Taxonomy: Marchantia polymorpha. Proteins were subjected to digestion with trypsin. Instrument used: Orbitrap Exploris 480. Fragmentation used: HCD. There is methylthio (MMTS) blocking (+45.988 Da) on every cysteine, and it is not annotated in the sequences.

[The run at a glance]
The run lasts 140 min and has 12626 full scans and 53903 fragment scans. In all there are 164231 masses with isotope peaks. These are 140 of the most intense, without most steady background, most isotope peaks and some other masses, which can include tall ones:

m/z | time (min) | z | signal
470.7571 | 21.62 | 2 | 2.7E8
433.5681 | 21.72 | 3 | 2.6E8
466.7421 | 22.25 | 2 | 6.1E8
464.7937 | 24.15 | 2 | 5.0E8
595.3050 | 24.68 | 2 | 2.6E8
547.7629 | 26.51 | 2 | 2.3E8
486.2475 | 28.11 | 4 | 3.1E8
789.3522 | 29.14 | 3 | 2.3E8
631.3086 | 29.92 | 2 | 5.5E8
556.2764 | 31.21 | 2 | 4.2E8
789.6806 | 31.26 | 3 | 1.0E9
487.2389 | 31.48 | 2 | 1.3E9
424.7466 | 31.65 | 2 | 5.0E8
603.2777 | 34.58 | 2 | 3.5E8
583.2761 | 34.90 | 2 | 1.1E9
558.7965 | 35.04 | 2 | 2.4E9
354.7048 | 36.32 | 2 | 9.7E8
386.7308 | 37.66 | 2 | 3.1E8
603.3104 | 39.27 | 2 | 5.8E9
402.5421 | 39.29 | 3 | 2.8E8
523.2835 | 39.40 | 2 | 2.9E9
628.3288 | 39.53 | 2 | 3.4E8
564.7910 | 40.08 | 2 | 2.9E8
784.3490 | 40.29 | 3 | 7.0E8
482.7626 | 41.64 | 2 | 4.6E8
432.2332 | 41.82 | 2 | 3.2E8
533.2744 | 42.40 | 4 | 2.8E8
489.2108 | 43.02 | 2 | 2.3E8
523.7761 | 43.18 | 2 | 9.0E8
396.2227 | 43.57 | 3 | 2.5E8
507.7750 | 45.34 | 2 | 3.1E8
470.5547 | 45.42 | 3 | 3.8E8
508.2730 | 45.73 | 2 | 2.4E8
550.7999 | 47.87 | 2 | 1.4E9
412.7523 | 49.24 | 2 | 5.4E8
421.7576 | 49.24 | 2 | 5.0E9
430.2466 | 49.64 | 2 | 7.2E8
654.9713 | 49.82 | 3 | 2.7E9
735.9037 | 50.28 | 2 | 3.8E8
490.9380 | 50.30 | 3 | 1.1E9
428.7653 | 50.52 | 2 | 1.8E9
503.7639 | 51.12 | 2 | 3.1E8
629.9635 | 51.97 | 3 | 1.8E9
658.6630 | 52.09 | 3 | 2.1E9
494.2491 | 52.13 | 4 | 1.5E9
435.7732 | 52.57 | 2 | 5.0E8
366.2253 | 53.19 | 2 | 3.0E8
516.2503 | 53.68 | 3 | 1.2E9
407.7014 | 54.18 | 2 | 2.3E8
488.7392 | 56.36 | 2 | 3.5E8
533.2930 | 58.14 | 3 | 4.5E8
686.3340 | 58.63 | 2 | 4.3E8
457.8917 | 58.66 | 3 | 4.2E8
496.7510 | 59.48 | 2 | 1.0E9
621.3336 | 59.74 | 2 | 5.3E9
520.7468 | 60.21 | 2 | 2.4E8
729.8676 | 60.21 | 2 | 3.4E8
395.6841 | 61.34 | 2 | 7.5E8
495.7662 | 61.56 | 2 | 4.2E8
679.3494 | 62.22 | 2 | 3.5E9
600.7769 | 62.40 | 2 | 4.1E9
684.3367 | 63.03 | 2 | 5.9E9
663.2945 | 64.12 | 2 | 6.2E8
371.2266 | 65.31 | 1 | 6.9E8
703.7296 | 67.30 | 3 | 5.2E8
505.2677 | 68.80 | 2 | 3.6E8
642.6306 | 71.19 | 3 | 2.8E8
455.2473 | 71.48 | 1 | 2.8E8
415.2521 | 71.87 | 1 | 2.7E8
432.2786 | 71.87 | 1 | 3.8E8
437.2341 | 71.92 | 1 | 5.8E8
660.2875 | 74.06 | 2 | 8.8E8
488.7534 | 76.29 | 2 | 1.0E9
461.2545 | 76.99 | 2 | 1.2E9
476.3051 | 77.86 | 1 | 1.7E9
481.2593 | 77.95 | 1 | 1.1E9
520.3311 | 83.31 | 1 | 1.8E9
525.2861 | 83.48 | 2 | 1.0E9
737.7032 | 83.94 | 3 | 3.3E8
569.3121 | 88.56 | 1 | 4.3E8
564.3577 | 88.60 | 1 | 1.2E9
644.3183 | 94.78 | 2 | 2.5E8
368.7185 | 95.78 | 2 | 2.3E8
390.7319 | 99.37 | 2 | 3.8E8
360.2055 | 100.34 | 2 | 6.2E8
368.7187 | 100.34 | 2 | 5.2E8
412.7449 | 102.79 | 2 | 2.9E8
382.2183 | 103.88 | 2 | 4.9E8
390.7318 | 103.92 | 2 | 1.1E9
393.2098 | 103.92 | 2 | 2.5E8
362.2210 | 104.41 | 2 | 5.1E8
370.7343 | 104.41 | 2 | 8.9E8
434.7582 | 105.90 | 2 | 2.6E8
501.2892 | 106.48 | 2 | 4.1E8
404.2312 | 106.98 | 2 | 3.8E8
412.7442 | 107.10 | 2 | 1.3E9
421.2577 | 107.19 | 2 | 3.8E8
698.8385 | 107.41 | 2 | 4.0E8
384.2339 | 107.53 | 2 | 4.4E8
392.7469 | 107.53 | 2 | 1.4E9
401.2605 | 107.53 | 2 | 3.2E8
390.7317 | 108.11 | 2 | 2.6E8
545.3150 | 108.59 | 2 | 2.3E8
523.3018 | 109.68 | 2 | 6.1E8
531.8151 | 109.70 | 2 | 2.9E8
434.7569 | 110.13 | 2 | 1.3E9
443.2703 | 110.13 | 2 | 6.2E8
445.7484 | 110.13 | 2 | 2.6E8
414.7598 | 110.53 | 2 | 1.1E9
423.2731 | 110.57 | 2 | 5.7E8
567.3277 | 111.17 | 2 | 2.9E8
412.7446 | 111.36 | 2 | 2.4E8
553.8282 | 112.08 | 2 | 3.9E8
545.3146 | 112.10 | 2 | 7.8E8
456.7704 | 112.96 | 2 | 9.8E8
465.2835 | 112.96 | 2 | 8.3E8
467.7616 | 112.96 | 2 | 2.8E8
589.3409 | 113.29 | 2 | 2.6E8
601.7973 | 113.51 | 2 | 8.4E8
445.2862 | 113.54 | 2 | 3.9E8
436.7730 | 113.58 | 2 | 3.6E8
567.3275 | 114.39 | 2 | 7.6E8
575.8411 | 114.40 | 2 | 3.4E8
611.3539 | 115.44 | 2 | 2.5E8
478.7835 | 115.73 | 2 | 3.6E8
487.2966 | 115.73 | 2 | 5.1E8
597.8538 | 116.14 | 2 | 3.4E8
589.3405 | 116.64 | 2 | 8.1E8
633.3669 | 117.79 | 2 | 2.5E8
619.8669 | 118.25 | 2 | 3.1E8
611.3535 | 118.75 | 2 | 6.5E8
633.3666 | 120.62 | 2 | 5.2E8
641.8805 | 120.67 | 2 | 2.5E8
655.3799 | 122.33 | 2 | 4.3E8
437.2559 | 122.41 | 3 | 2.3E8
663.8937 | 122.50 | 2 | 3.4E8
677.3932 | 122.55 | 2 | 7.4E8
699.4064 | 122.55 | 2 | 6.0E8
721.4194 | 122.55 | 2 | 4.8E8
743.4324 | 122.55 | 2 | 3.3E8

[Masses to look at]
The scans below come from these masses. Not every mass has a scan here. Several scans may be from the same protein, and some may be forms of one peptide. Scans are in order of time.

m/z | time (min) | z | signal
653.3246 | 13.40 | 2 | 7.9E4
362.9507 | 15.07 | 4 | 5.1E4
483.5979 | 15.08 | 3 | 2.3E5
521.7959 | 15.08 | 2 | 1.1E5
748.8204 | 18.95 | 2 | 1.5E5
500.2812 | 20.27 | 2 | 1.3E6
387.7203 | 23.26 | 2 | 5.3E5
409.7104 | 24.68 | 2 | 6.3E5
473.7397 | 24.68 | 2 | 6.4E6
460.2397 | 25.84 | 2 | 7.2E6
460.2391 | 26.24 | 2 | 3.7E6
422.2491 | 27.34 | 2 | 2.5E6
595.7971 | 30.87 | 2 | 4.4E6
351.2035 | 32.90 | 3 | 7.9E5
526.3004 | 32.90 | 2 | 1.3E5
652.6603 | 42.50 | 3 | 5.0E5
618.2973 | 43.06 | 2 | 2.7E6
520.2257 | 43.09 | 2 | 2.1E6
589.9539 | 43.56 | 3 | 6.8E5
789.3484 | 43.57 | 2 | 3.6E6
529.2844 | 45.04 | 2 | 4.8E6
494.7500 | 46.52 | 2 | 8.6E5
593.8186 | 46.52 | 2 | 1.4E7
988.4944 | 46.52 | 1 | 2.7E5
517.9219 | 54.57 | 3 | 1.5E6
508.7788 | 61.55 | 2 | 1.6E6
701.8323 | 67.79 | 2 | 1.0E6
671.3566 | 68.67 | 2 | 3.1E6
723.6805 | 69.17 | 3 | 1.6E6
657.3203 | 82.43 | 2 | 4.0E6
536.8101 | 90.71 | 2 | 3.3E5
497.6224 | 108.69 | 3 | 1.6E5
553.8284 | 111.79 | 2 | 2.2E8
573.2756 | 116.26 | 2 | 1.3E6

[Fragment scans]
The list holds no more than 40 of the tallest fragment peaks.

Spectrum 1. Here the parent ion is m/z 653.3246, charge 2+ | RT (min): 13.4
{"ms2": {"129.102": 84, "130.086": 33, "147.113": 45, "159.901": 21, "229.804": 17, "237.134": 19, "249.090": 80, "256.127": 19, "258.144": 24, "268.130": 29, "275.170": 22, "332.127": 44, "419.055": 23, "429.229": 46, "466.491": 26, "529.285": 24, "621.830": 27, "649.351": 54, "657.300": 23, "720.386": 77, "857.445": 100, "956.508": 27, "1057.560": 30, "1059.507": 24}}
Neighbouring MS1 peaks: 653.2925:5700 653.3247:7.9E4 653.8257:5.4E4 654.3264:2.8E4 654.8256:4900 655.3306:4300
Rank 1: unknown

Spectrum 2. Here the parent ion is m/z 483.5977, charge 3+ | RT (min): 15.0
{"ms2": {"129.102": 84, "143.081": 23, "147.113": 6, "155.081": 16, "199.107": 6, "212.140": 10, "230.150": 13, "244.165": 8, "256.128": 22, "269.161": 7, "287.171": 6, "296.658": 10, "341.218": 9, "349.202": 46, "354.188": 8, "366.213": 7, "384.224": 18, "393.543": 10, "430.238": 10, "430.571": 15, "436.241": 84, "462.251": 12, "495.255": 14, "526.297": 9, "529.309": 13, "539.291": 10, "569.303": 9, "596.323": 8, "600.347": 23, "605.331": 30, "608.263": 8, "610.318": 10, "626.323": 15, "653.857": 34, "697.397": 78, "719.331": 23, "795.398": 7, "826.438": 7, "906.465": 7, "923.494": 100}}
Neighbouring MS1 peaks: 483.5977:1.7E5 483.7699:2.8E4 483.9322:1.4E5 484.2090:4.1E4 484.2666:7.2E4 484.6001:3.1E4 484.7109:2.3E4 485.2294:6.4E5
Rank 1: AAPGTKPEPAERPK
Estimated probability: 99%
Protein: Uncharacterized protein (AXG93_2584s1480, A0A176VGN8)
Peak annotations:
- 147.113: y1
- 244.165: y2
- 529.309: y4
- 600.347: y5
- 697.397: y6
- 349.202: y6++
- 826.438: y7
- 923.494: y8
- 462.251: y8++
- 605.331: y11++
- 653.857: y12++
- 436.241: y12+++
- 143.081: b2
- 526.297: b6
- 129.102: y1-H2O
- 906.465: y8-NH3
- 596.323: y11-H2O++
- 212.140: a3
- 155.081: PG internal
- 230.150: TK internal
- 256.128: PGT internal
- 269.161: GTK-H2O internal
- 287.171: GTK internal
- 384.224: PGTK internal
- 610.318: PGTKPE internal

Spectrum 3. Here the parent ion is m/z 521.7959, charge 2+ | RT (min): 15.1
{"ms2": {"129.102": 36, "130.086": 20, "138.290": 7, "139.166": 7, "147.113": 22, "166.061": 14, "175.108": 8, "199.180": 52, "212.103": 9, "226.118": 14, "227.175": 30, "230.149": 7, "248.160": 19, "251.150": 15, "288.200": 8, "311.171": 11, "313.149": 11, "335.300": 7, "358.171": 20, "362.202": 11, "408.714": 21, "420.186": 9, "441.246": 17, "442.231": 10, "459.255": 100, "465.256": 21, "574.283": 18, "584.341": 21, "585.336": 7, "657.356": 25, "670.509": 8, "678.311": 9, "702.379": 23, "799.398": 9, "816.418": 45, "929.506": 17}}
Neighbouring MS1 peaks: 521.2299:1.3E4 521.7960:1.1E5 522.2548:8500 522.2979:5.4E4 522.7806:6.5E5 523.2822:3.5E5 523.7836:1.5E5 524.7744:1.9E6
Rank 1: ILNKDPNTK
Estimated probability: 99%
Protein: Cullin-1 (MARPO_0012s0104, A0A2R6XJA2)
Peak annotations:
- 147.113: y1
- 248.160: y2
- 362.202: y3
- 459.255: y4
- 574.283: y5
- 702.379: y6
- 816.418: y7
- 408.714: y7++
- 929.506: y8
- 465.256: y8++
- 227.175: b2
- 584.341: b5
- 129.102: y1-H2O
- 130.086: y1-NH3
- 230.149: y2-H2O
- 441.246: y4-H2O
- 442.231: y4-NH3
- 799.398: y7-NH3
- 199.180: a2
- 212.103: PN internal
- 313.149: PNT internal
- 358.171: NKD internal

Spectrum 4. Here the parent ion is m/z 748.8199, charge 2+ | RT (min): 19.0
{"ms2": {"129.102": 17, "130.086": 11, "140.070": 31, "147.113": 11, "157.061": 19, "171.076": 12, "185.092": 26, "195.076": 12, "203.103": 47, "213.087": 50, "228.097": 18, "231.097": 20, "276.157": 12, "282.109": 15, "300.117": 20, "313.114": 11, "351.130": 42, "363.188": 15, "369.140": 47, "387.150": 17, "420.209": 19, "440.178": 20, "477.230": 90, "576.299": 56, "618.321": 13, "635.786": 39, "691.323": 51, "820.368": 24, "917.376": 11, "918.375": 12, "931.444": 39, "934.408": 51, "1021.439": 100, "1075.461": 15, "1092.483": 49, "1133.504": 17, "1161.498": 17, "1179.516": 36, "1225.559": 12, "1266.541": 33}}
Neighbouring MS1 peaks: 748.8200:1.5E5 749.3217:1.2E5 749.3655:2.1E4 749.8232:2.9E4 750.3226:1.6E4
Rank 1: ETSSASNEDVGGSEK
Estimated probability: 99%
Protein: Uncharacterized protein (AXG93_2584s1480, A0A176VGN8)
Peak annotations:
- 147.113: y1
- 276.157: y2
- 363.188: y3
- 420.209: y4
- 477.230: y5
- 576.299: y6
- 691.323: y7
- 820.368: y8
- 934.408: y9
- 1021.439: y10
- 1092.483: y11
- 1179.516: y12
- 1266.541: y13
- 231.097: b2
- 129.102: y1-H2O
- 130.086: y1-NH3
- 917.376: y9-NH3
- 1075.461: y11-NH3
- 1161.498: y12-H2O
- 213.087: b2-H2O
- 300.117: b3-H2O
- 387.150: b4-H2O
- 203.103: a2
- 918.375: y9-NH3 13C

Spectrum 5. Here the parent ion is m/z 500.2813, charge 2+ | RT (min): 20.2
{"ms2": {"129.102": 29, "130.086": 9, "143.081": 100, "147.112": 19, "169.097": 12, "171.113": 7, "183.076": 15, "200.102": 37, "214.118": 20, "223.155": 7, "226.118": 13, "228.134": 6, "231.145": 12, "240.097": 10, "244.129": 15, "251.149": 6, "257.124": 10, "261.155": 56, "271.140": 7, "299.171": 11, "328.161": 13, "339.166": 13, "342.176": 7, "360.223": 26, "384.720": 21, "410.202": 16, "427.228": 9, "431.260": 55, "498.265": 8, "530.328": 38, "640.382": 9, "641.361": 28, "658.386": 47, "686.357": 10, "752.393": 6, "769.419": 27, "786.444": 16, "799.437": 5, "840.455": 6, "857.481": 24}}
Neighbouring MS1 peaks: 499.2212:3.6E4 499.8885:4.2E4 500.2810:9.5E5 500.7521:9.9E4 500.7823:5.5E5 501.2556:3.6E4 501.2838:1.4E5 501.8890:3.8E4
Rank 1: AAAQQVAVNK
Estimated probability: 99%
Protein: Senescence domain-containing protein (Mp_7g01100, A0AAF6BUY2)
Peak annotations:
- 147.112: y1
- 261.155: y2
- 360.223: y3
- 431.260: y4
- 530.328: y5
- 658.386: y6
- 786.444: y7
- 857.481: y8
- 143.081: b2
- 214.118: b3
- 342.176: b4
- 129.102: y1-H2O
- 130.086: y1-NH3
- 244.129: y2-NH3
- 641.361: y6-NH3
- 769.419: y7-NH3
- 840.455: y8-NH3
- 171.113: VA internal
- 200.102: AQ internal
- 228.134: QV internal
- 257.124: QQ internal
- 271.140: AAQ internal
- 299.171: QVA internal
- 328.161: AQQ internal
- 427.228: AQQV internal

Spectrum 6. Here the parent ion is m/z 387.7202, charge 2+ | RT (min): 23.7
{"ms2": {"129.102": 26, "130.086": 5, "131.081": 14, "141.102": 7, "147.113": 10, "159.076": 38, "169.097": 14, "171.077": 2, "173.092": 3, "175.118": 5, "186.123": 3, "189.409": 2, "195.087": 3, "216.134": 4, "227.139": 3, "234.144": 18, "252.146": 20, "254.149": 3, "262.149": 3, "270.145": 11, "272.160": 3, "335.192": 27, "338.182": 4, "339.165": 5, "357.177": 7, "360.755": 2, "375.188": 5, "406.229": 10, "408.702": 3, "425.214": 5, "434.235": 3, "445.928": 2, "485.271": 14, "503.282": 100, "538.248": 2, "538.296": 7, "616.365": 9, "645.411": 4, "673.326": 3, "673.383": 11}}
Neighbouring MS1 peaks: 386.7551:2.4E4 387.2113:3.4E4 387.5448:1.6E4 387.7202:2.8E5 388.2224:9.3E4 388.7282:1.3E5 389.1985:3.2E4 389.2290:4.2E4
Rank 1: TGLPATSK
Estimated probability: 99%
Protein: ubiquitinyl hydrolase 1 (AXG93_3128s1050, A0A176WDZ8)
Peak annotations:
- 147.113: y1
- 234.144: y2
- 335.192: y3
- 406.229: y4
- 503.282: y5
- 252.146: y5++
- 616.365: y6
- 673.383: y7
- 159.076: b2
- 272.160: b3
- 129.102: y1-H2O
- 130.086: y1-NH3
- 216.134: y2-H2O
- 485.271: y5-H2O
- 254.149: b3-H2O
- 131.081: a2
- 141.102: PA-CO internal
- 169.097: PA internal
- 173.092: AT internal
- 270.145: PAT internal
- 357.177: PATS internal

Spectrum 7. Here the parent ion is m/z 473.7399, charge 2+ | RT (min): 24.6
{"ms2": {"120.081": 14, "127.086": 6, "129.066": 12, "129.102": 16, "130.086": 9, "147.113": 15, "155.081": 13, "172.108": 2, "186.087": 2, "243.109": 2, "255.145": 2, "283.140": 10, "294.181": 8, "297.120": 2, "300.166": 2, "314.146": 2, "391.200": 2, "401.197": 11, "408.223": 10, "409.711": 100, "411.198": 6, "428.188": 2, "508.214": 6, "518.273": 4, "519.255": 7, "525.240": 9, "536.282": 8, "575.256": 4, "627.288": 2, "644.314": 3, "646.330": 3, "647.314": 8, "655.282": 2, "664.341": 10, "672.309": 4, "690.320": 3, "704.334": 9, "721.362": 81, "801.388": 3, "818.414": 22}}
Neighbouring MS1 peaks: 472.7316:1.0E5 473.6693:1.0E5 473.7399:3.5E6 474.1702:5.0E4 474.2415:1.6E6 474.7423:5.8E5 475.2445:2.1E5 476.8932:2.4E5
Rank 1: GAPGQQNFK
Estimated probability: 99%
Protein: Senescence domain-containing protein (Mp_7g01100, A0AAF6BUY2)
Peak annotations:
- 147.113: y1
- 294.181: y2
- 408.223: y3
- 536.282: y4
- 664.341: y5
- 721.362: y6
- 818.414: y7
- 409.711: y7++
- 129.066: b2
- 283.140: b4
- 411.198: b5
- 129.102: y1-H2O
- 130.086: y1-NH3
- 391.200: y3-NH3
- 518.273: y4-H2O
- 519.255: y4-NH3
- 647.314: y5-NH3
- 704.334: y6-NH3
- 801.388: y7-NH3
- 401.197: y7-NH3++
- 255.145: a4
- 127.086: PG-CO internal
- 155.081: PG internal
- 186.087: GQ internal
- 243.109: QN internal
- 314.146: GQQ internal
- 428.188: GQQN internal
- 525.240: PGQQN internal
- 672.309: PGQQNF internal
- 120.081: immonium F

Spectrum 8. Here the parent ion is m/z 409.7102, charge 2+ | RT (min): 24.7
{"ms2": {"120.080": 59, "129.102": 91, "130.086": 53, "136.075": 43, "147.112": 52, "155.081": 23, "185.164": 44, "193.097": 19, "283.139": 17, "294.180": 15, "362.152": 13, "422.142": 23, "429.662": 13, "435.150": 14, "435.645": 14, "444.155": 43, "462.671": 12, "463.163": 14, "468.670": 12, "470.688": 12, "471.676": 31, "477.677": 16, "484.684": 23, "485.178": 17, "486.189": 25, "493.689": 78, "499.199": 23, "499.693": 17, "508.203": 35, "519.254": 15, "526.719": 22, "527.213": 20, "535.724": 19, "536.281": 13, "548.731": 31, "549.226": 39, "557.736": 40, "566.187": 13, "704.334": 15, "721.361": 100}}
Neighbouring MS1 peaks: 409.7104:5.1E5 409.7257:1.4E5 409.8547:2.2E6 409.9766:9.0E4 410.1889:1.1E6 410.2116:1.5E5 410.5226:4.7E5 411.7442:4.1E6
Against scan 7, the neutral mass is about 128.06 Da lighter. The two peak together, so the shorter may have broken off the longer in the ion source. The peaks in common include scan 7's y1, y2, y4 and y6. Shifted by that mass: that scan's b4 to 155.081 (b2 here), b5 to 283.139 (b3 here).
Rank 1: PGQQNFK
Estimated probability: 98%
Protein: Senescence domain-containing protein (Mp_7g01100, A0AAF6BUY2)
Peak annotations:
- 147.112: y1
- 294.180: y2
- 536.281: y4
- 721.361: y6
- 155.081: b2
- 283.139: b3
- 129.102: y1-H2O
- 130.086: y1-NH3
- 519.254: y4-NH3
- 704.334: y6-NH3
- 120.080: immonium F

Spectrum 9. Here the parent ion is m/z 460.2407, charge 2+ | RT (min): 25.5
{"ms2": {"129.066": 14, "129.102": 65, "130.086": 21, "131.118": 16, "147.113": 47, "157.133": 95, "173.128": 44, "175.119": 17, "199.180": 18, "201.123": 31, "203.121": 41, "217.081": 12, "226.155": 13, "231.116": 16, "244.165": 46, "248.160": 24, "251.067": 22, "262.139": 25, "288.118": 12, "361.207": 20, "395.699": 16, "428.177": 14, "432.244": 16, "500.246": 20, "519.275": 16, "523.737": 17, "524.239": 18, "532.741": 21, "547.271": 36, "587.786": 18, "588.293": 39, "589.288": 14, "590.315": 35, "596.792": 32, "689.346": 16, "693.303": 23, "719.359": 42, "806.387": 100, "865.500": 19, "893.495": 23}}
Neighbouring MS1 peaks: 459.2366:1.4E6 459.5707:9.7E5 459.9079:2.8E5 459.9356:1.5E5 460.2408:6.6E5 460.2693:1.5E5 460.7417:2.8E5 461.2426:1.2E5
Rank 1: ISEASAVDK
Estimated probability: 99%
Protein: Uncharacterized protein (AXG93_2584s1480, A0A176VGN8)
Peak annotations:
- 147.113: y1
- 262.139: y2
- 361.207: y3
- 432.244: y4
- 519.275: y5
- 590.315: y6
- 719.359: y7
- 806.387: y8
- 201.123: b2
- 129.102: y1-H2O
- 130.086: y1-NH3
- 173.128: a2
- 288.118: SEA internal

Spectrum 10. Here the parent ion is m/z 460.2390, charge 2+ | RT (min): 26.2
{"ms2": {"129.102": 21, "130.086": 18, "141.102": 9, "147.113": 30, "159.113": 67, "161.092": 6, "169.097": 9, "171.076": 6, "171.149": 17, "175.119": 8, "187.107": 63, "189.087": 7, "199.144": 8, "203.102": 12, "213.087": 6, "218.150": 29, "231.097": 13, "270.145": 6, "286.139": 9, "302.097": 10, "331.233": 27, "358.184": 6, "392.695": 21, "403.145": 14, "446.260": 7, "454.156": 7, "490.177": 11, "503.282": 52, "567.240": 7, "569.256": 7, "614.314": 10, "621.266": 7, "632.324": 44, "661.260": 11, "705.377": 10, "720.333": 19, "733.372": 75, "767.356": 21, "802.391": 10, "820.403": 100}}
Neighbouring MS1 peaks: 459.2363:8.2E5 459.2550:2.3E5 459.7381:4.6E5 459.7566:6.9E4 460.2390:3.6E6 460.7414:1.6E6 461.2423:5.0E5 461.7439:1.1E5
Rank 1: VSTEGDLAK
Estimated probability: 99%
Protein: ACT domain-containing protein (AXG93_3891s1150, A0A176WNZ3)
Peak annotations:
- 147.113: y1
- 218.150: y2
- 331.233: y3
- 446.260: y4
- 503.282: y5
- 632.324: y6
- 733.372: y7
- 820.403: y8
- 187.107: b2
- 129.102: y1-H2O
- 130.086: y1-NH3
- 614.314: y6-H2O
- 358.184: y7-H2O++
- 802.391: y8-H2O
- 169.097: b2-H2O
- 270.145: b3-H2O
- 159.113: a2
- 161.092: ST-CO internal
- 171.076: ST-H2O internal
- 189.087: ST internal
- 203.102: TE-CO internal
- 213.087: TE-H2O internal
- 231.097: TE internal
- 286.139: GDL internal
- 302.097: EGD internal
- 403.145: TEGD internal

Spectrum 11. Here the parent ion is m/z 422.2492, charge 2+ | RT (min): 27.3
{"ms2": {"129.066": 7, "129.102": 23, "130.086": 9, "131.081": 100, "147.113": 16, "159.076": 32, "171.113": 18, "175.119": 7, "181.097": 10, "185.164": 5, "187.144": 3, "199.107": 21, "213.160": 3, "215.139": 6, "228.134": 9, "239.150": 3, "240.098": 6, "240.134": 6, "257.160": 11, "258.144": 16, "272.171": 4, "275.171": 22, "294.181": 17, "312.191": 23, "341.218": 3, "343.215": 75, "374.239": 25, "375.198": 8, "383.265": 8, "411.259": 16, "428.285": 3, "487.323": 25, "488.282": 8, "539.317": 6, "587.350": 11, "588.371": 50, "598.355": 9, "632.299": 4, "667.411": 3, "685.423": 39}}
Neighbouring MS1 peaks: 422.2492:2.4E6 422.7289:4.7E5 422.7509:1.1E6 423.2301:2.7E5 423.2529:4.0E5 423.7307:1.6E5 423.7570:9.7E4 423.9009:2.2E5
Rank 1: SAPTIVQK
Estimated probability: 99%
Protein: Senescence domain-containing protein (Mp_7g01100, A0AAF6BUY2)
Peak annotations:
- 147.113: y1
- 275.171: y2
- 374.239: y3
- 487.323: y4
- 588.371: y5
- 685.423: y6
- 343.215: y6++
- 159.076: b2
- 129.102: y1-H2O
- 130.086: y1-NH3
- 257.160: y2-H2O
- 258.144: y2-NH3
- 667.411: y6-H2O
- 131.081: a2
- 228.134: a3
- 171.113: PT-CO internal
- 181.097: PT-H2O internal
- 185.164: IV-CO internal
- 187.144: TI-CO internal
- 199.107: PT internal
- 213.160: IV internal
- 215.139: TI internal
- 294.181: PTI-H2O internal
- 312.191: PTI internal
- 341.218: IVQ internal
- 411.259: PTIV internal
- 539.317: PTIVQ internal

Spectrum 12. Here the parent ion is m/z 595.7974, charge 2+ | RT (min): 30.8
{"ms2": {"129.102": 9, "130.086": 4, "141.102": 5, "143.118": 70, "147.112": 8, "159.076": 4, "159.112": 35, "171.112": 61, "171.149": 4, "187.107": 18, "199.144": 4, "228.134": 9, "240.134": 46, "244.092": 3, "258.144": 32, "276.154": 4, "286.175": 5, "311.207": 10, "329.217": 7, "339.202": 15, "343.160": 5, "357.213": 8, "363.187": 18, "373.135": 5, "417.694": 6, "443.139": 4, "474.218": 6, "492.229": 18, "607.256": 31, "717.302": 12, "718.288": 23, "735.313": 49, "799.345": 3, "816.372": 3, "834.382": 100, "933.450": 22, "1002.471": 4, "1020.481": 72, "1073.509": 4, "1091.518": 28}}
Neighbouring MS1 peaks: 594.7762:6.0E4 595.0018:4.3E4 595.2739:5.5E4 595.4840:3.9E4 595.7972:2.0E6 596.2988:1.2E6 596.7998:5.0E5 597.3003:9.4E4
Rank 1: VASVVQDESEK
Estimated probability: 99%
Protein: ACT domain-containing protein (AXG93_3891s1150, A0A176WNZ3)
Peak annotations:
- 147.112: y1
- 276.154: y2
- 363.187: y3
- 492.229: y4
- 607.256: y5
- 735.313: y6
- 834.382: y7
- 417.694: y7++
- 933.450: y8
- 1020.481: y9
- 1091.518: y10
- 171.112: b2
- 258.144: b3
- 357.213: b4
- 129.102: y1-H2O
- 130.086: y1-NH3
- 474.218: y4-H2O
- 717.302: y6-H2O
- 718.288: y6-NH3
- 816.372: y7-H2O
- 1002.471: y9-H2O
- 1073.509: y10-H2O
- 240.134: b3-H2O
- 339.202: b4-H2O
- 143.118: a2
- 329.217: a4
- 159.076: AS internal
- 159.112: SV-CO internal
- 171.149: VV-CO internal
- 187.107: SV internal
- 199.144: VV internal
- 228.134: VQ internal
- 244.092: QD internal
- 286.175: SVV internal
- 343.160: VQD internal
- 373.135: QDE internal

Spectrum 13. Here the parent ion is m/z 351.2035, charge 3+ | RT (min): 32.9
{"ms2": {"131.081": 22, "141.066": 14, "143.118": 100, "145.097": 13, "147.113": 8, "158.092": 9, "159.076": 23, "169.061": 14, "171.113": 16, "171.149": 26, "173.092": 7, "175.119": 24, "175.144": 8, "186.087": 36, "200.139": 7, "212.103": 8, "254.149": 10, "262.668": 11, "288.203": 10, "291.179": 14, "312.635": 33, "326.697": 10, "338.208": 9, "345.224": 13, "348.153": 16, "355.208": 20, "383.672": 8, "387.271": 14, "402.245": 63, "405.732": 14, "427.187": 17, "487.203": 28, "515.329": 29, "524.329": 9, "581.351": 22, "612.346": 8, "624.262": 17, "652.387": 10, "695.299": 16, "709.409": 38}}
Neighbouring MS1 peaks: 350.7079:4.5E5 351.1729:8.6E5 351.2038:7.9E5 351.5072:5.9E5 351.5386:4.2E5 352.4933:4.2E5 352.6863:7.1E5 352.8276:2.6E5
Rank 1: GIATGAGHVIR
Estimated probability: 99%
Protein: Senescence domain-containing protein (Mp_7g01100, A0AAF6BUY2)
Peak annotations:
- 175.119: y1
- 288.203: y2
- 387.271: y3
- 524.329: y4
- 262.668: y4++
- 581.351: y5
- 291.179: y5++
- 652.387: y6
- 326.697: y6++
- 709.409: y7
- 355.208: y7++
- 405.732: y8++
- 171.113: b2
- 158.092: y1-NH3
- 143.118: a2
- 131.081: TG-CO internal
- 141.066: TG-H2O internal
- 145.097: AT-CO internal
- 159.076: TG internal
- 173.092: AT internal
- 186.087: GAG internal

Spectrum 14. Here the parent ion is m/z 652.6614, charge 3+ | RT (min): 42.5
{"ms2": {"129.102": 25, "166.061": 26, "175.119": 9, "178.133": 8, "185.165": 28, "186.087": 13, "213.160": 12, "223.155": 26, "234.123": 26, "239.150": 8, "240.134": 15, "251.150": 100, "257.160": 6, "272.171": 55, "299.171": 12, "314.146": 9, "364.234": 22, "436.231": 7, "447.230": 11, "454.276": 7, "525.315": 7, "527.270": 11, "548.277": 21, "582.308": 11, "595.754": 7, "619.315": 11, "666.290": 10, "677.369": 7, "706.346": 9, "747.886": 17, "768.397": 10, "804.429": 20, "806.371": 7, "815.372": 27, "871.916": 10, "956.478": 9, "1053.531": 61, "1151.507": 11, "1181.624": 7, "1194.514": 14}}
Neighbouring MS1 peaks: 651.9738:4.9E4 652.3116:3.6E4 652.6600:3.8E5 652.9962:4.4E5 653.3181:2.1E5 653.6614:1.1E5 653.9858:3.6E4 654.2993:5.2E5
Rank 1: LHIGQQKPSTDQAIS(ph)PR
Estimated probability: 98%
Protein: Uncharacterized protein (AXG93_625s1080, A0A176VC84)
Peak annotations:
- 175.119: y1
- 272.171: y2
- 1151.507: y10
- 251.150: b2
- 364.234: b3
- 677.369: b6
- 454.276: y4-H3PO4
- 525.315: y5-H3PO4
- 768.397: y7-H3PO4
- 956.478: y9-H3PO4
- 1053.531: y10-H3PO4
- 527.270: y10-H3PO4++
- 1181.624: y11-H3PO4
- 747.886: y14-H3PO4++
- 804.429: y15-H3PO4++
- 223.155: a2
- 186.087: GQ internal
- 257.160: QK internal
- 299.171: IGQ internal
- 314.146: GQQ internal
- 436.231: HIGQ internal

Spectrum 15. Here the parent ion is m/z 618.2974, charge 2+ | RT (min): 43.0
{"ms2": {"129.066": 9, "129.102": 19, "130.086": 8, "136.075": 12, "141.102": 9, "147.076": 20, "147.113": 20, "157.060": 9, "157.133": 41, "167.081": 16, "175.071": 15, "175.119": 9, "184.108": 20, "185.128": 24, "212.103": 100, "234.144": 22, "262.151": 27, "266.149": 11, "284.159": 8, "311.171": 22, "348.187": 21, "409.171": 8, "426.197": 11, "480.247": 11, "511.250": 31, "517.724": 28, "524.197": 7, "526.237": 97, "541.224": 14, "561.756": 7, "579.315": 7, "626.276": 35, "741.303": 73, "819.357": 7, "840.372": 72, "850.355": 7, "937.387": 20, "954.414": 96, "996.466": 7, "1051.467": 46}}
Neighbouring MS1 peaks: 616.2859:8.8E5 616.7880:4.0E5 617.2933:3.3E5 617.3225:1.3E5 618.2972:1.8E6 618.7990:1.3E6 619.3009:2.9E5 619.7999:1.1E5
Rank 1: IAPNVDDYNSK
Estimated probability: 99%
Protein: Senescence domain-containing protein (Mp_7g01100, A0AAF6BUY2)
Peak annotations:
- 147.113: y1
- 234.144: y2
- 348.187: y3
- 511.250: y4
- 626.276: y5
- 741.303: y6
- 840.372: y7
- 954.414: y8
- 1051.467: y9
- 526.237: y9++
- 561.756: y10++
- 185.128: b2
- 129.102: y1-H2O
- 130.086: y1-NH3
- 937.387: y8-NH3
- 517.724: y9-NH3++
- 157.133: a2
- 184.108: PN-CO internal
- 212.103: PN internal
- 311.171: PNV internal
- 426.197: PNVD internal
- 541.224: PNVDD internal
- 136.075: immonium Y

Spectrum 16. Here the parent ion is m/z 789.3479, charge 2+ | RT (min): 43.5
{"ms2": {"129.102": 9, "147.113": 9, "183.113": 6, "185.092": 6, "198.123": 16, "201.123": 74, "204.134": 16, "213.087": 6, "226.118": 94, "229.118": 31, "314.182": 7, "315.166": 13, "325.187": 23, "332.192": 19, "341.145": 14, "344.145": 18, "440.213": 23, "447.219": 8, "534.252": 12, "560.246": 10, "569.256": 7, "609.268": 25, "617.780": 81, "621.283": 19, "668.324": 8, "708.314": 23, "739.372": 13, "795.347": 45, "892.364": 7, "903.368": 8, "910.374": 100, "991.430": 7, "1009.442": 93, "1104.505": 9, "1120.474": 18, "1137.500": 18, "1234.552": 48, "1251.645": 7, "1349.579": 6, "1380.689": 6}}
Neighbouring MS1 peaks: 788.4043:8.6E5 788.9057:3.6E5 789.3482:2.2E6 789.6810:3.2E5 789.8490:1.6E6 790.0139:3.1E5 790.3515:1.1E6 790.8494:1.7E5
Rank 1: DLDPQVDSSSSDQGK
Estimated probability: 99%
Protein: Senescence domain-containing protein (Mp_7g01100, A0AAF6BUY2)
Peak annotations:
- 147.113: y1
- 204.134: y2
- 332.192: y3
- 447.219: y4
- 534.252: y5
- 621.283: y6
- 708.314: y7
- 795.347: y8
- 910.374: y9
- 1009.442: y10
- 1137.500: y11
- 1234.552: y12
- 617.780: y12++
- 1349.579: y13
- 229.118: b2
- 344.145: b3
- 569.256: b5
- 668.324: b6
- 129.102: y1-H2O
- 314.182: y3-H2O
- 315.166: y3-NH3
- 892.364: y9-H2O
- 991.430: y10-H2O
- 1120.474: y11-NH3
- 560.246: y11-H2O++
- 609.268: y12-NH3++
- 201.123: a2
- 185.092: DP-CO internal
- 198.123: PQ-CO internal
- 213.087: DP internal
- 226.118: PQ internal
- 325.187: PQV internal
- 341.145: DPQ internal
- 440.213: DPQV internal

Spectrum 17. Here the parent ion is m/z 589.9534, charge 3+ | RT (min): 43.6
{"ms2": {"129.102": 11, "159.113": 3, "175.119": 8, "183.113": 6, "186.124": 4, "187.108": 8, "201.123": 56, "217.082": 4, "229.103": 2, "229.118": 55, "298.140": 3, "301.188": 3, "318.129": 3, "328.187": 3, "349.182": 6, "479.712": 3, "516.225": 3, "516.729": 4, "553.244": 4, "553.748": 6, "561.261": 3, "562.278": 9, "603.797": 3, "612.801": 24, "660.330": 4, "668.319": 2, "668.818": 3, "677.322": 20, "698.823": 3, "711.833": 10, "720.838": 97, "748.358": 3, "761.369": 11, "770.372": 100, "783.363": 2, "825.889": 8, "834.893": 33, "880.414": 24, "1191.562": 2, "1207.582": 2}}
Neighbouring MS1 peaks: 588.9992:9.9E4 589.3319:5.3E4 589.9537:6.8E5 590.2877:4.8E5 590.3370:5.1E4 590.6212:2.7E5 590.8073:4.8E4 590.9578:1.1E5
Rank 1: VEVSETSRPGFTESSR
Estimated probability: 99%
Protein: Uncharacterized protein (AXG93_2584s1480, A0A176VGN8)
Peak annotations:
- 175.119: y1
- 349.182: y3
- 783.363: y7
- 880.414: y8
- 562.278: y10++
- 612.801: y11++
- 677.322: y12++
- 720.838: y13++
- 770.372: y14++
- 834.893: y15++
- 229.118: b2
- 328.187: b3
- 561.261: y5-H2O
- 603.797: y11-H2O++
- 668.319: y12-H2O++
- 711.833: y13-H2O++
- 761.369: y14-H2O++
- 825.889: y15-H2O++
- 201.123: a2
- 159.113: VS-CO internal
- 187.108: VS internal
- 217.082: SE internal
- 318.129: SET internal
- 668.818: y12-H2O++ 13C

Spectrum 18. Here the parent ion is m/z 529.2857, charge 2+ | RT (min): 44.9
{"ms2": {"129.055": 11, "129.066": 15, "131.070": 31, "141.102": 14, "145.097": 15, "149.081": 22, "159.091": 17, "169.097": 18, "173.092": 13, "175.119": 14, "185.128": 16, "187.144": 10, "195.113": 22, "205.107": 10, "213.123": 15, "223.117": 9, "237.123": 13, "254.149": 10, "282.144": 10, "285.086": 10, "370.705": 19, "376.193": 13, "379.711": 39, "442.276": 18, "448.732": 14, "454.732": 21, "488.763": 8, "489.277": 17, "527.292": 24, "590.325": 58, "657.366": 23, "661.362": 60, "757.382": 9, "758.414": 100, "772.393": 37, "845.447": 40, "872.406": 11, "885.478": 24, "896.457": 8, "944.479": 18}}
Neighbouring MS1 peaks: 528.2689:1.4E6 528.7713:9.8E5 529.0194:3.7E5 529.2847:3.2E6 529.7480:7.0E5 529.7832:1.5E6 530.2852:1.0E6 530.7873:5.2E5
Rank 1: ATLDTNPGIR
Estimated probability: 99%
Protein: Importin N-terminal domain-containing protein (AXG93_323s1010, A0A176VSE9)
Peak annotations:
- 175.119: y1
- 442.276: y4
- 657.366: y6
- 772.393: y7
- 885.478: y8
- 173.092: b2
- 145.097: a2

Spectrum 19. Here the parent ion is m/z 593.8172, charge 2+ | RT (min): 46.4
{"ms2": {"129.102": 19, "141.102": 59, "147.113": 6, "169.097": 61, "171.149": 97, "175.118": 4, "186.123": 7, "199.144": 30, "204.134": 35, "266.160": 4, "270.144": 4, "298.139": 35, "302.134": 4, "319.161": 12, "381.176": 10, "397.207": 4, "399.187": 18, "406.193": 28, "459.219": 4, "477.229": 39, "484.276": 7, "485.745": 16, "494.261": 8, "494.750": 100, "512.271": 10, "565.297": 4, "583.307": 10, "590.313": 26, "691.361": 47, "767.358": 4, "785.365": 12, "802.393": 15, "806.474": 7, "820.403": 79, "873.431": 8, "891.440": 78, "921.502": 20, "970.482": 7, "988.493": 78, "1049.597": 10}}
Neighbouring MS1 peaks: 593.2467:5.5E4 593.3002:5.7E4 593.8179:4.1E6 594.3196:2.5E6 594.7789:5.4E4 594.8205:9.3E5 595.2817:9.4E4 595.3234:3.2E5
Rank 1: VVPAETLASDGK
Estimated probability: 99%
Protein: Senescence domain-containing protein (Mp_7g01100, A0AAF6BUY2)
Peak annotations:
- 147.113: y1
- 204.134: y2
- 319.161: y3
- 406.193: y4
- 477.229: y5
- 590.313: y6
- 691.361: y7
- 820.403: y8
- 891.440: y9
- 988.493: y10
- 494.750: y10++
- 199.144: b2
- 129.102: y1-H2O
- 186.123: y2-H2O
- 302.134: y3-NH3
- 459.219: y5-H2O
- 802.393: y8-H2O
- 873.431: y9-H2O
- 970.482: y10-H2O
- 485.745: y10-H2O++
- 171.149: a2
- 141.102: PA-CO internal
- 169.097: PA internal
- 298.139: PAE internal
- 397.207: VPAE internal
- 399.187: PAET internal
- 512.271: PAETL internal
- 583.307: PAETLA internal

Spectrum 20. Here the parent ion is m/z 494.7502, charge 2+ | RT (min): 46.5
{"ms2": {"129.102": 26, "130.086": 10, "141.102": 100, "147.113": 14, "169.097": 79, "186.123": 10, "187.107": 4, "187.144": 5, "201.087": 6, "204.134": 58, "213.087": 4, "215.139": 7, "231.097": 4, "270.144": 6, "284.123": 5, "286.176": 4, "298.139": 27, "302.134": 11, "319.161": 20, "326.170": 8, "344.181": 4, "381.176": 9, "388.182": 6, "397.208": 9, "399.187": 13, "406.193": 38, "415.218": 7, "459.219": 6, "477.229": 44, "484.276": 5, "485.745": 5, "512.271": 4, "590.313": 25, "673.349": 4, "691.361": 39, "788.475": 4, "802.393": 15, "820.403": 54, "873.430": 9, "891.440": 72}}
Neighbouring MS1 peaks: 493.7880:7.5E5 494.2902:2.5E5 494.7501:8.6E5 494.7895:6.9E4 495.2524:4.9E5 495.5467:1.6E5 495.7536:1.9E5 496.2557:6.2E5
Relative to scan 19, the neutral mass is about 198.13 Da lighter. The two peak together, so the shorter may have broken off the longer in the ion source. Shared peaks include scan 19's y2, y3, y4, y5, y6, y7, y8 and y9.
Rank 1: PAETLASDGK
Estimated probability: 99%
Protein: Senescence domain-containing protein (Mp_7g01100, A0AAF6BUY2)
Peak annotations:
- 147.113: y1
- 204.134: y2
- 319.161: y3
- 406.193: y4
- 477.229: y5
- 590.313: y6
- 691.361: y7
- 820.403: y8
- 891.440: y9
- 169.097: b2
- 298.139: b3
- 399.187: b4
- 512.271: b5
- 129.102: y1-H2O
- 130.086: y1-NH3
- 186.123: y2-H2O
- 187.107: y2-NH3
- 302.134: y3-NH3
- 388.182: y4-H2O
- 459.219: y5-H2O
- 673.349: y7-H2O
- 802.393: y8-H2O
- 873.430: y9-H2O
- 381.176: b4-H2O
- 141.102: a2
- 270.144: a3
- 484.276: a5
- 485.745: parent-H2O++
- 187.144: TL-CO internal
- 201.087: AE internal
- 213.087: ET-H2O internal
- 215.139: TL internal
- 231.097: ET internal
- 286.176: TLA internal
- 326.170: ETL-H2O internal
- 344.181: ETL internal
- 415.218: AETL internal

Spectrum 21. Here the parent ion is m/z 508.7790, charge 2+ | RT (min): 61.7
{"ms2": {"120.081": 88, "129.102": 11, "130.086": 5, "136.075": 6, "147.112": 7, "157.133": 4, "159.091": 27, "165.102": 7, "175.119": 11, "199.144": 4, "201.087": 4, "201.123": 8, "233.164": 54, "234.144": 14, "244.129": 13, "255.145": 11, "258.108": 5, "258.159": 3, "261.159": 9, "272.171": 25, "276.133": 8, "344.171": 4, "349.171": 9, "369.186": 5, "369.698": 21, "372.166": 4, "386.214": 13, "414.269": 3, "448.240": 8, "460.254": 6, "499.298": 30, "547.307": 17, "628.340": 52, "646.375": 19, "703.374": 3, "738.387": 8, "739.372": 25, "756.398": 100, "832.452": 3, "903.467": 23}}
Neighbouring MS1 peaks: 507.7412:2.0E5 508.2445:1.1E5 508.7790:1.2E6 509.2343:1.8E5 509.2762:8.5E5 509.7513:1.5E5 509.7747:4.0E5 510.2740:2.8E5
Rank 1: LFQELNPR
Estimated probability: 99%
Protein: Importin N-terminal domain-containing protein (AXG93_323s1010, A0A176VSE9)
Peak annotations:
- 175.119: y1
- 272.171: y2
- 386.214: y3
- 499.298: y4
- 628.340: y5
- 756.398: y6
- 903.467: y7
- 261.159: b2
- 255.145: y2-NH3
- 369.186: y3-NH3
- 738.387: y6-H2O
- 739.372: y6-NH3
- 369.698: y6-H2O++
- 233.164: a2
- 258.108: QE internal
- 276.133: FQ internal
- 120.081: immonium F

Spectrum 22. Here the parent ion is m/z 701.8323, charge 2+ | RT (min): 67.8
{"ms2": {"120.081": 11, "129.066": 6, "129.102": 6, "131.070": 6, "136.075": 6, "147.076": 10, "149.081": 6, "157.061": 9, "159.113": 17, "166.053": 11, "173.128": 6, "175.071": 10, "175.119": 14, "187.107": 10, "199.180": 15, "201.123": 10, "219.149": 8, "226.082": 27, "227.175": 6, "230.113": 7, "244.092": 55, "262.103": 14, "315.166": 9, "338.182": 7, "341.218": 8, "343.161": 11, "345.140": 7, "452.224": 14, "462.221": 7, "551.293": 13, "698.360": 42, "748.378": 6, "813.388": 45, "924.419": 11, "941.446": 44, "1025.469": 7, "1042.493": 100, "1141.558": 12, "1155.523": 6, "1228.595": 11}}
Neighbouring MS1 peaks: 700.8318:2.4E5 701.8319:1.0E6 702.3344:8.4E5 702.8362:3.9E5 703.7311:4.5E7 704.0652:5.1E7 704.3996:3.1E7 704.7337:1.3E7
Rank 1: SSSVTQDFVNYR
Estimated probability: 99%
Protein: Senescence domain-containing protein (Mp_7g01100, A0AAF6BUY2)
Peak annotations:
- 175.119: y1
- 338.182: y2
- 452.224: y3
- 551.293: y4
- 698.360: y5
- 813.388: y6
- 941.446: y7
- 1042.493: y8
- 1141.558: y9
- 1228.595: y10
- 175.071: b2
- 262.103: b3
- 462.221: b5
- 924.419: y7-NH3
- 1025.469: y8-NH3
- 157.061: b2-H2O
- 244.092: b3-H2O
- 343.161: b4-H2O
- 147.076: a2
- 159.113: SV-CO internal
- 173.128: VT-CO internal
- 187.107: SV internal
- 201.123: VT internal
- 230.113: TQ internal
- 345.140: TQD internal
- 120.081: immonium F
- 136.075: immonium Y

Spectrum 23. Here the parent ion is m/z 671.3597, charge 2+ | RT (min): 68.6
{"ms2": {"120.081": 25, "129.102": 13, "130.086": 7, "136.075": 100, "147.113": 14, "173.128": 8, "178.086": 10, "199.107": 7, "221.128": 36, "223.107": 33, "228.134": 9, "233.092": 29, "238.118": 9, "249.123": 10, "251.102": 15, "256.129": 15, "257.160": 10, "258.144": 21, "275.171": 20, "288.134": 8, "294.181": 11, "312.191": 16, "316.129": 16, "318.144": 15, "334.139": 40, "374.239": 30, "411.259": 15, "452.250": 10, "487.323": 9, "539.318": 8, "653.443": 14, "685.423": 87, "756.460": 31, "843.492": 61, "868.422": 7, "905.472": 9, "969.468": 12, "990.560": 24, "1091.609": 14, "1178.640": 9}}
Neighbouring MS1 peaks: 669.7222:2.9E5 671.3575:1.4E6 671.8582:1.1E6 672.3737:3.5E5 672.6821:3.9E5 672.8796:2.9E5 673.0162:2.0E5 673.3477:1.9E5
Compared with scan 11, the neutral mass is about 498.22 Da heavier. Shared peaks include that scan's y1, y2, y3, y4 and y6.
Rank 1: YSTFSAPTIVQK
Estimated probability: 90%
Protein: Senescence domain-containing protein (Mp_7g01100, A0AAF6BUY2)
Peak annotations:
- 147.113: y1
- 275.171: y2
- 374.239: y3
- 487.323: y4
- 685.423: y6
- 756.460: y7
- 843.492: y8
- 990.560: y9
- 1091.609: y10
- 1178.640: y11
- 251.102: b2
- 129.102: y1-H2O
- 130.086: y1-NH3
- 257.160: y2-H2O
- 258.144: y2-NH3
- 233.092: b2-H2O
- 334.139: b3-H2O
- 223.107: a2
- 199.107: PT internal
- 221.128: TF-CO internal
- 228.134: VQ internal
- 238.118: SAP-H2O internal
- 249.123: TF internal
- 256.129: SAP internal
- 294.181: PTI-H2O internal
- 312.191: PTI internal
- 411.259: PTIV internal
- 539.318: PTIVQ internal
- 120.081: immonium F
- 136.075: immonium Y

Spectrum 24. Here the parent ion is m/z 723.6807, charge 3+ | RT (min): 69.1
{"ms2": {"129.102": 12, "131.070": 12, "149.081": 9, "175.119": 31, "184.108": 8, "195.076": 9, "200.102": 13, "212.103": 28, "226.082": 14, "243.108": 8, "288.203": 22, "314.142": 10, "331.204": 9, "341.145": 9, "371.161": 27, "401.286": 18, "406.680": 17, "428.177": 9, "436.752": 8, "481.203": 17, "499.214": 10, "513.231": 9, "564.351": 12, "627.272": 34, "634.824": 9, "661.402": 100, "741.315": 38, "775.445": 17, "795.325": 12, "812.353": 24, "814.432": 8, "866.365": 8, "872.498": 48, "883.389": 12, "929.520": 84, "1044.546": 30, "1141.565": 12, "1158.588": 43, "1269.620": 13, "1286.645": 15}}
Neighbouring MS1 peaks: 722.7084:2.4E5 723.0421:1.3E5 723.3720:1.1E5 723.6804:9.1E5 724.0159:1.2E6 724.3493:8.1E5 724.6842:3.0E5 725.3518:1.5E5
Rank 1: NPESAQNAAQNDGPNPYLLR
Estimated probability: 95%
Protein: Senescence domain-containing protein (Mp_7g01100, A0AAF6BUY2)
Peak annotations:
- 175.119: y1
- 288.203: y2
- 401.286: y3
- 564.351: y4
- 661.402: y5
- 331.204: y5++
- 775.445: y6
- 872.498: y7
- 436.752: y7++
- 929.520: y8
- 1044.546: y9
- 1158.588: y10
- 1286.645: y11
- 212.103: b2
- 341.145: b3
- 428.177: b4
- 499.214: b5
- 627.272: b6
- 741.315: b7
- 812.353: b8
- 883.389: b9
- 1141.565: y10-NH3
- 1269.620: y11-NH3
- 634.824: y11-H2O++
- 195.076: b2-NH3
- 481.203: b5-H2O
- 795.325: b8-NH3
- 866.365: b9-NH3
- 184.108: a2
- 200.102: AQ internal
- 243.108: QN internal
- 513.231: PESAQ internal

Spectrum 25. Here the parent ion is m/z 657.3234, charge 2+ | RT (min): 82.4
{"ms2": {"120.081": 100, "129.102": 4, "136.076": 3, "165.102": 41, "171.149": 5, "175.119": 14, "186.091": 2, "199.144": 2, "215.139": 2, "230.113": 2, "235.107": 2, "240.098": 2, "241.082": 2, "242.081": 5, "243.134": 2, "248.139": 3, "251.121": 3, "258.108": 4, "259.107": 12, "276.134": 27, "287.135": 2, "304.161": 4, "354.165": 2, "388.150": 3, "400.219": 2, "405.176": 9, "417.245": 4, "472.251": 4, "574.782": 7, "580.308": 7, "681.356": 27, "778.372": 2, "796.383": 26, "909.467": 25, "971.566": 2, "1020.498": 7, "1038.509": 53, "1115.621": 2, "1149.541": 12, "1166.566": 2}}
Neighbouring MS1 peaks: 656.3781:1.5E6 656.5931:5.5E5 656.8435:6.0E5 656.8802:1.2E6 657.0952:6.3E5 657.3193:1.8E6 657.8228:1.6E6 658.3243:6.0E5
Rank 1: FQELDTYLER
Estimated probability: 99%
Protein: Senescence domain-containing protein (Mp_7g01100, A0AAF6BUY2)
Peak annotations:
- 175.119: y1
- 304.161: y2
- 417.245: y3
- 580.308: y4
- 681.356: y5
- 796.383: y6
- 909.467: y7
- 1038.509: y8
- 1166.566: y9
- 276.134: b2
- 405.176: b3
- 287.135: y2-NH3
- 400.219: y3-NH3
- 778.372: y6-H2O
- 1020.498: y8-H2O
- 1149.541: y9-NH3
- 574.782: y9-H2O++
- 259.107: b2-NH3
- 388.150: b3-NH3
- 248.139: a2
- 215.139: EL-CO internal
- 230.113: QE-CO internal
- 240.098: QE-H2O internal
- 243.134: EL internal
- 258.108: QE internal
- 120.081: immonium F
- 136.076: immonium Y

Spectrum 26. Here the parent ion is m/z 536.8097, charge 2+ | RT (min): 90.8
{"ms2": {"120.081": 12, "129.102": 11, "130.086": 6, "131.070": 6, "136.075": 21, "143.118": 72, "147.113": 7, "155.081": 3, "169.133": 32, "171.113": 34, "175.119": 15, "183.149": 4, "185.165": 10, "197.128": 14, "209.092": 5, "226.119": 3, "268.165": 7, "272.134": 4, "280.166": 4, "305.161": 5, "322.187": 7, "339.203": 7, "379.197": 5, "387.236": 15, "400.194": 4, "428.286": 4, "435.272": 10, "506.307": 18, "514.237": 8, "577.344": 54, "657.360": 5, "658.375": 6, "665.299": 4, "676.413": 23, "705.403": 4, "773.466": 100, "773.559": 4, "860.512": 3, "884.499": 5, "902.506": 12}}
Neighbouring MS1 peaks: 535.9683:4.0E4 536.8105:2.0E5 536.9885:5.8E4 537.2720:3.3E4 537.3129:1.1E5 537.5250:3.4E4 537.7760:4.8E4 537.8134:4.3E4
Rank 1: GLEPVAAIFR
Estimated probability: 99%
Protein: Cullin-1 (MARPO_0012s0104, A0A2R6XJA2)
Peak annotations:
- 175.119: y1
- 322.187: y2
- 435.272: y3
- 506.307: y4
- 577.344: y5
- 676.413: y6
- 773.466: y7
- 387.236: y7++
- 902.506: y8
- 171.113: b2
- 305.161: y2-NH3
- 884.499: y8-H2O
- 379.197: b4-H2O
- 143.118: a2
- 169.133: PV-CO internal
- 197.128: PV internal
- 268.165: PVA internal
- 339.203: PVAA internal
- 120.081: immonium F

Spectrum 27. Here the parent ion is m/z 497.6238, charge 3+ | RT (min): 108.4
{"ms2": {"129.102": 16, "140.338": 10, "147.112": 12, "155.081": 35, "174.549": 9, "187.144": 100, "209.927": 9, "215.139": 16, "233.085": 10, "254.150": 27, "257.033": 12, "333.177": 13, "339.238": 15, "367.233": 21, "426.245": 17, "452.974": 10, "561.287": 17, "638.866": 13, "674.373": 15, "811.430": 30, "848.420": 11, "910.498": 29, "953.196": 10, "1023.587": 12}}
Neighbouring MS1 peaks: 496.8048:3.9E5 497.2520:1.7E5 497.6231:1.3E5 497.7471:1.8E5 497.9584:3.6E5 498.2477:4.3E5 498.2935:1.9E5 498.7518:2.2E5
Rank 1: TIPGVIVHLIDGEK
Estimated probability: 99%
Protein: Senescence domain-containing protein (Mp_7g01100, A0AAF6BUY2)
Peak annotations:
- 147.112: y1
- 333.177: y3
- 561.287: y5
- 674.373: y6
- 811.430: y7
- 910.498: y8
- 1023.587: y9
- 638.866: y12++
- 426.245: y12+++
- 215.139: b2
- 129.102: y1-H2O
- 187.144: a2
- 155.081: PG internal
- 254.150: PGV internal
- 367.233: IPGV internal

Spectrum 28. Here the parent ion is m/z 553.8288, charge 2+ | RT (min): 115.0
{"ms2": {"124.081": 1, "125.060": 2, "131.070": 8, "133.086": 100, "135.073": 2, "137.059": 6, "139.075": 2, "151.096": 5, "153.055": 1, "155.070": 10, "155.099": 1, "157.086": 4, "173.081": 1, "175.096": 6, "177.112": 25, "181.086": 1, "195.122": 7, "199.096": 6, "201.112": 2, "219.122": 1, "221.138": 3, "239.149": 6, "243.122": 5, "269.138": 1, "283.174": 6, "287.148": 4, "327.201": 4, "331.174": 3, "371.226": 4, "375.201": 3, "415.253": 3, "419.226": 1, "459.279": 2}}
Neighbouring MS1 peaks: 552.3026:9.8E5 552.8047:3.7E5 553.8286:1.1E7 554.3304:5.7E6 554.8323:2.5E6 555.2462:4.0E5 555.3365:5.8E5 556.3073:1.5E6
Rank 1: no reliable match

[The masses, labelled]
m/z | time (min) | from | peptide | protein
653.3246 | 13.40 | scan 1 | unknown | -
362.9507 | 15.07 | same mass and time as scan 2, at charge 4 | AAPGTKPEPAERPK | Uncharacterized protein (A0A176VGN8)
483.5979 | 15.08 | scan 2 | AAPGTKPEPAERPK | Uncharacterized protein (A0A176VGN8)
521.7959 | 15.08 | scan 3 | ILNKDPNTK | Cullin-1 (A0A2R6XJA2)
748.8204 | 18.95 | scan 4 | ETSSASNEDVGGSEK | Uncharacterized protein (A0A176VGN8)
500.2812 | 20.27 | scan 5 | AAAQQVAVNK | Senescence domain-containing protein (A0AAF6BUY2)
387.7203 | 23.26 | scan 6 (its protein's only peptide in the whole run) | TGLPATSK | ubiquitinyl hydrolase 1 (A0A176WDZ8) (rests on one peptide)
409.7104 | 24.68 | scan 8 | PGQQNFK | Senescence domain-containing protein (A0AAF6BUY2)
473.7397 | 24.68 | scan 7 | GAPGQQNFK | Senescence domain-containing protein (A0AAF6BUY2)
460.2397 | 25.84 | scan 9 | ISEASAVDK | Uncharacterized protein (A0A176VGN8)
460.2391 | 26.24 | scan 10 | VSTEGDLAK | ACT domain-containing protein (A0A176WNZ3)
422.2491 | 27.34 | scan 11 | SAPTIVQK | Senescence domain-containing protein (A0AAF6BUY2)
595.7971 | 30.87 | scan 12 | VASVVQDESEK | ACT domain-containing protein (A0A176WNZ3)
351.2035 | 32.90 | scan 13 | GIATGAGHVIR | Senescence domain-containing protein (A0AAF6BUY2)
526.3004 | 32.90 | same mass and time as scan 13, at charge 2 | GIATGAGHVIR | Senescence domain-containing protein (A0AAF6BUY2)
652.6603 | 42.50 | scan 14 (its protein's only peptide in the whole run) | LHIGQQKPSTDQAIS(ph)PR | Uncharacterized protein (A0A176VC84) (rests on one peptide)
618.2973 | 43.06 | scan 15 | IAPNVDDYNSK | Senescence domain-containing protein (A0AAF6BUY2)
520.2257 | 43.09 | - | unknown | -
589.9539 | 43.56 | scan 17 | VEVSETSRPGFTESSR | Uncharacterized protein (A0A176VGN8)
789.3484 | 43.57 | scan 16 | DLDPQVDSSSSDQGK | Senescence domain-containing protein (A0AAF6BUY2)
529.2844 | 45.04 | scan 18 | ATLDTNPGIR | Importin N-terminal domain-containing protein (A0A176VSE9)
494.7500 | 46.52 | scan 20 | PAETLASDGK | Senescence domain-containing protein (A0AAF6BUY2)
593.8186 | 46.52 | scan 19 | VVPAETLASDGK | Senescence domain-containing protein (A0AAF6BUY2)
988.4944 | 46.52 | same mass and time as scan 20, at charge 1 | PAETLASDGK | Senescence domain-containing protein (A0AAF6BUY2)
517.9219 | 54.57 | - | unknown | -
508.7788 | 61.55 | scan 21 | LFQELNPR | Importin N-terminal domain-containing protein (A0A176VSE9)
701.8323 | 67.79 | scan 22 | SSSVTQDFVNYR | Senescence domain-containing protein (A0AAF6BUY2)
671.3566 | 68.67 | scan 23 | YSTFSAPTIVQK | Senescence domain-containing protein (A0AAF6BUY2)
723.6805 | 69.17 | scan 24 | NPESAQNAAQNDGPNPYLLR | Senescence domain-containing protein (A0AAF6BUY2)
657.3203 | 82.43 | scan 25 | FQELDTYLER | Senescence domain-containing protein (A0AAF6BUY2)
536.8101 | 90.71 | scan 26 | GLEPVAAIFR | Cullin-1 (A0A2R6XJA2)
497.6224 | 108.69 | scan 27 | TIPGVIVHLIDGEK | Senescence domain-containing protein (A0AAF6BUY2)
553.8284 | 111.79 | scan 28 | unknown | -
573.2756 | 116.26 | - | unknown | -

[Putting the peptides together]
- Scans 2, 4, 9 and 17: 4 peptides of Uncharacterized protein (AXG93_2584s1480, A0A176VGN8). These scans cover residues 307-315, 504-519, 647-660 and 673-687 of its 1089 residues.
- Scans 3 and 26: 2 peptides of Cullin-1 (MARPO_0012s0104, A0A2R6XJA2). These scans cover residues 300-309 and 626-634 of its 745 residues.
- Scans 5, 7, 8, 11, 13, 15, 16, 19, 20, 22, 23, 24, 25 and 27: 14 peptides of Senescence domain-containing protein (Mp_7g01100, A0AAF6BUY2). These scans cover residues 14-22, 47-66, 118-131, 189-203, 236-257, 281-292, 306-316, 320-330, 446-457 and 504-513 of its 515 residues.
- Scans 10 and 12: 2 peptides of ACT domain-containing protein (AXG93_3891s1150, A0A176WNZ3). These scans cover residues 81-91 and 146-154 of its 339 residues.
- Scans 18 and 21: 2 peptides of Importin N-terminal domain-containing protein (AXG93_323s1010, A0A176VSE9). These scans cover residues 21-30 and 995-1002 of its 1012 residues.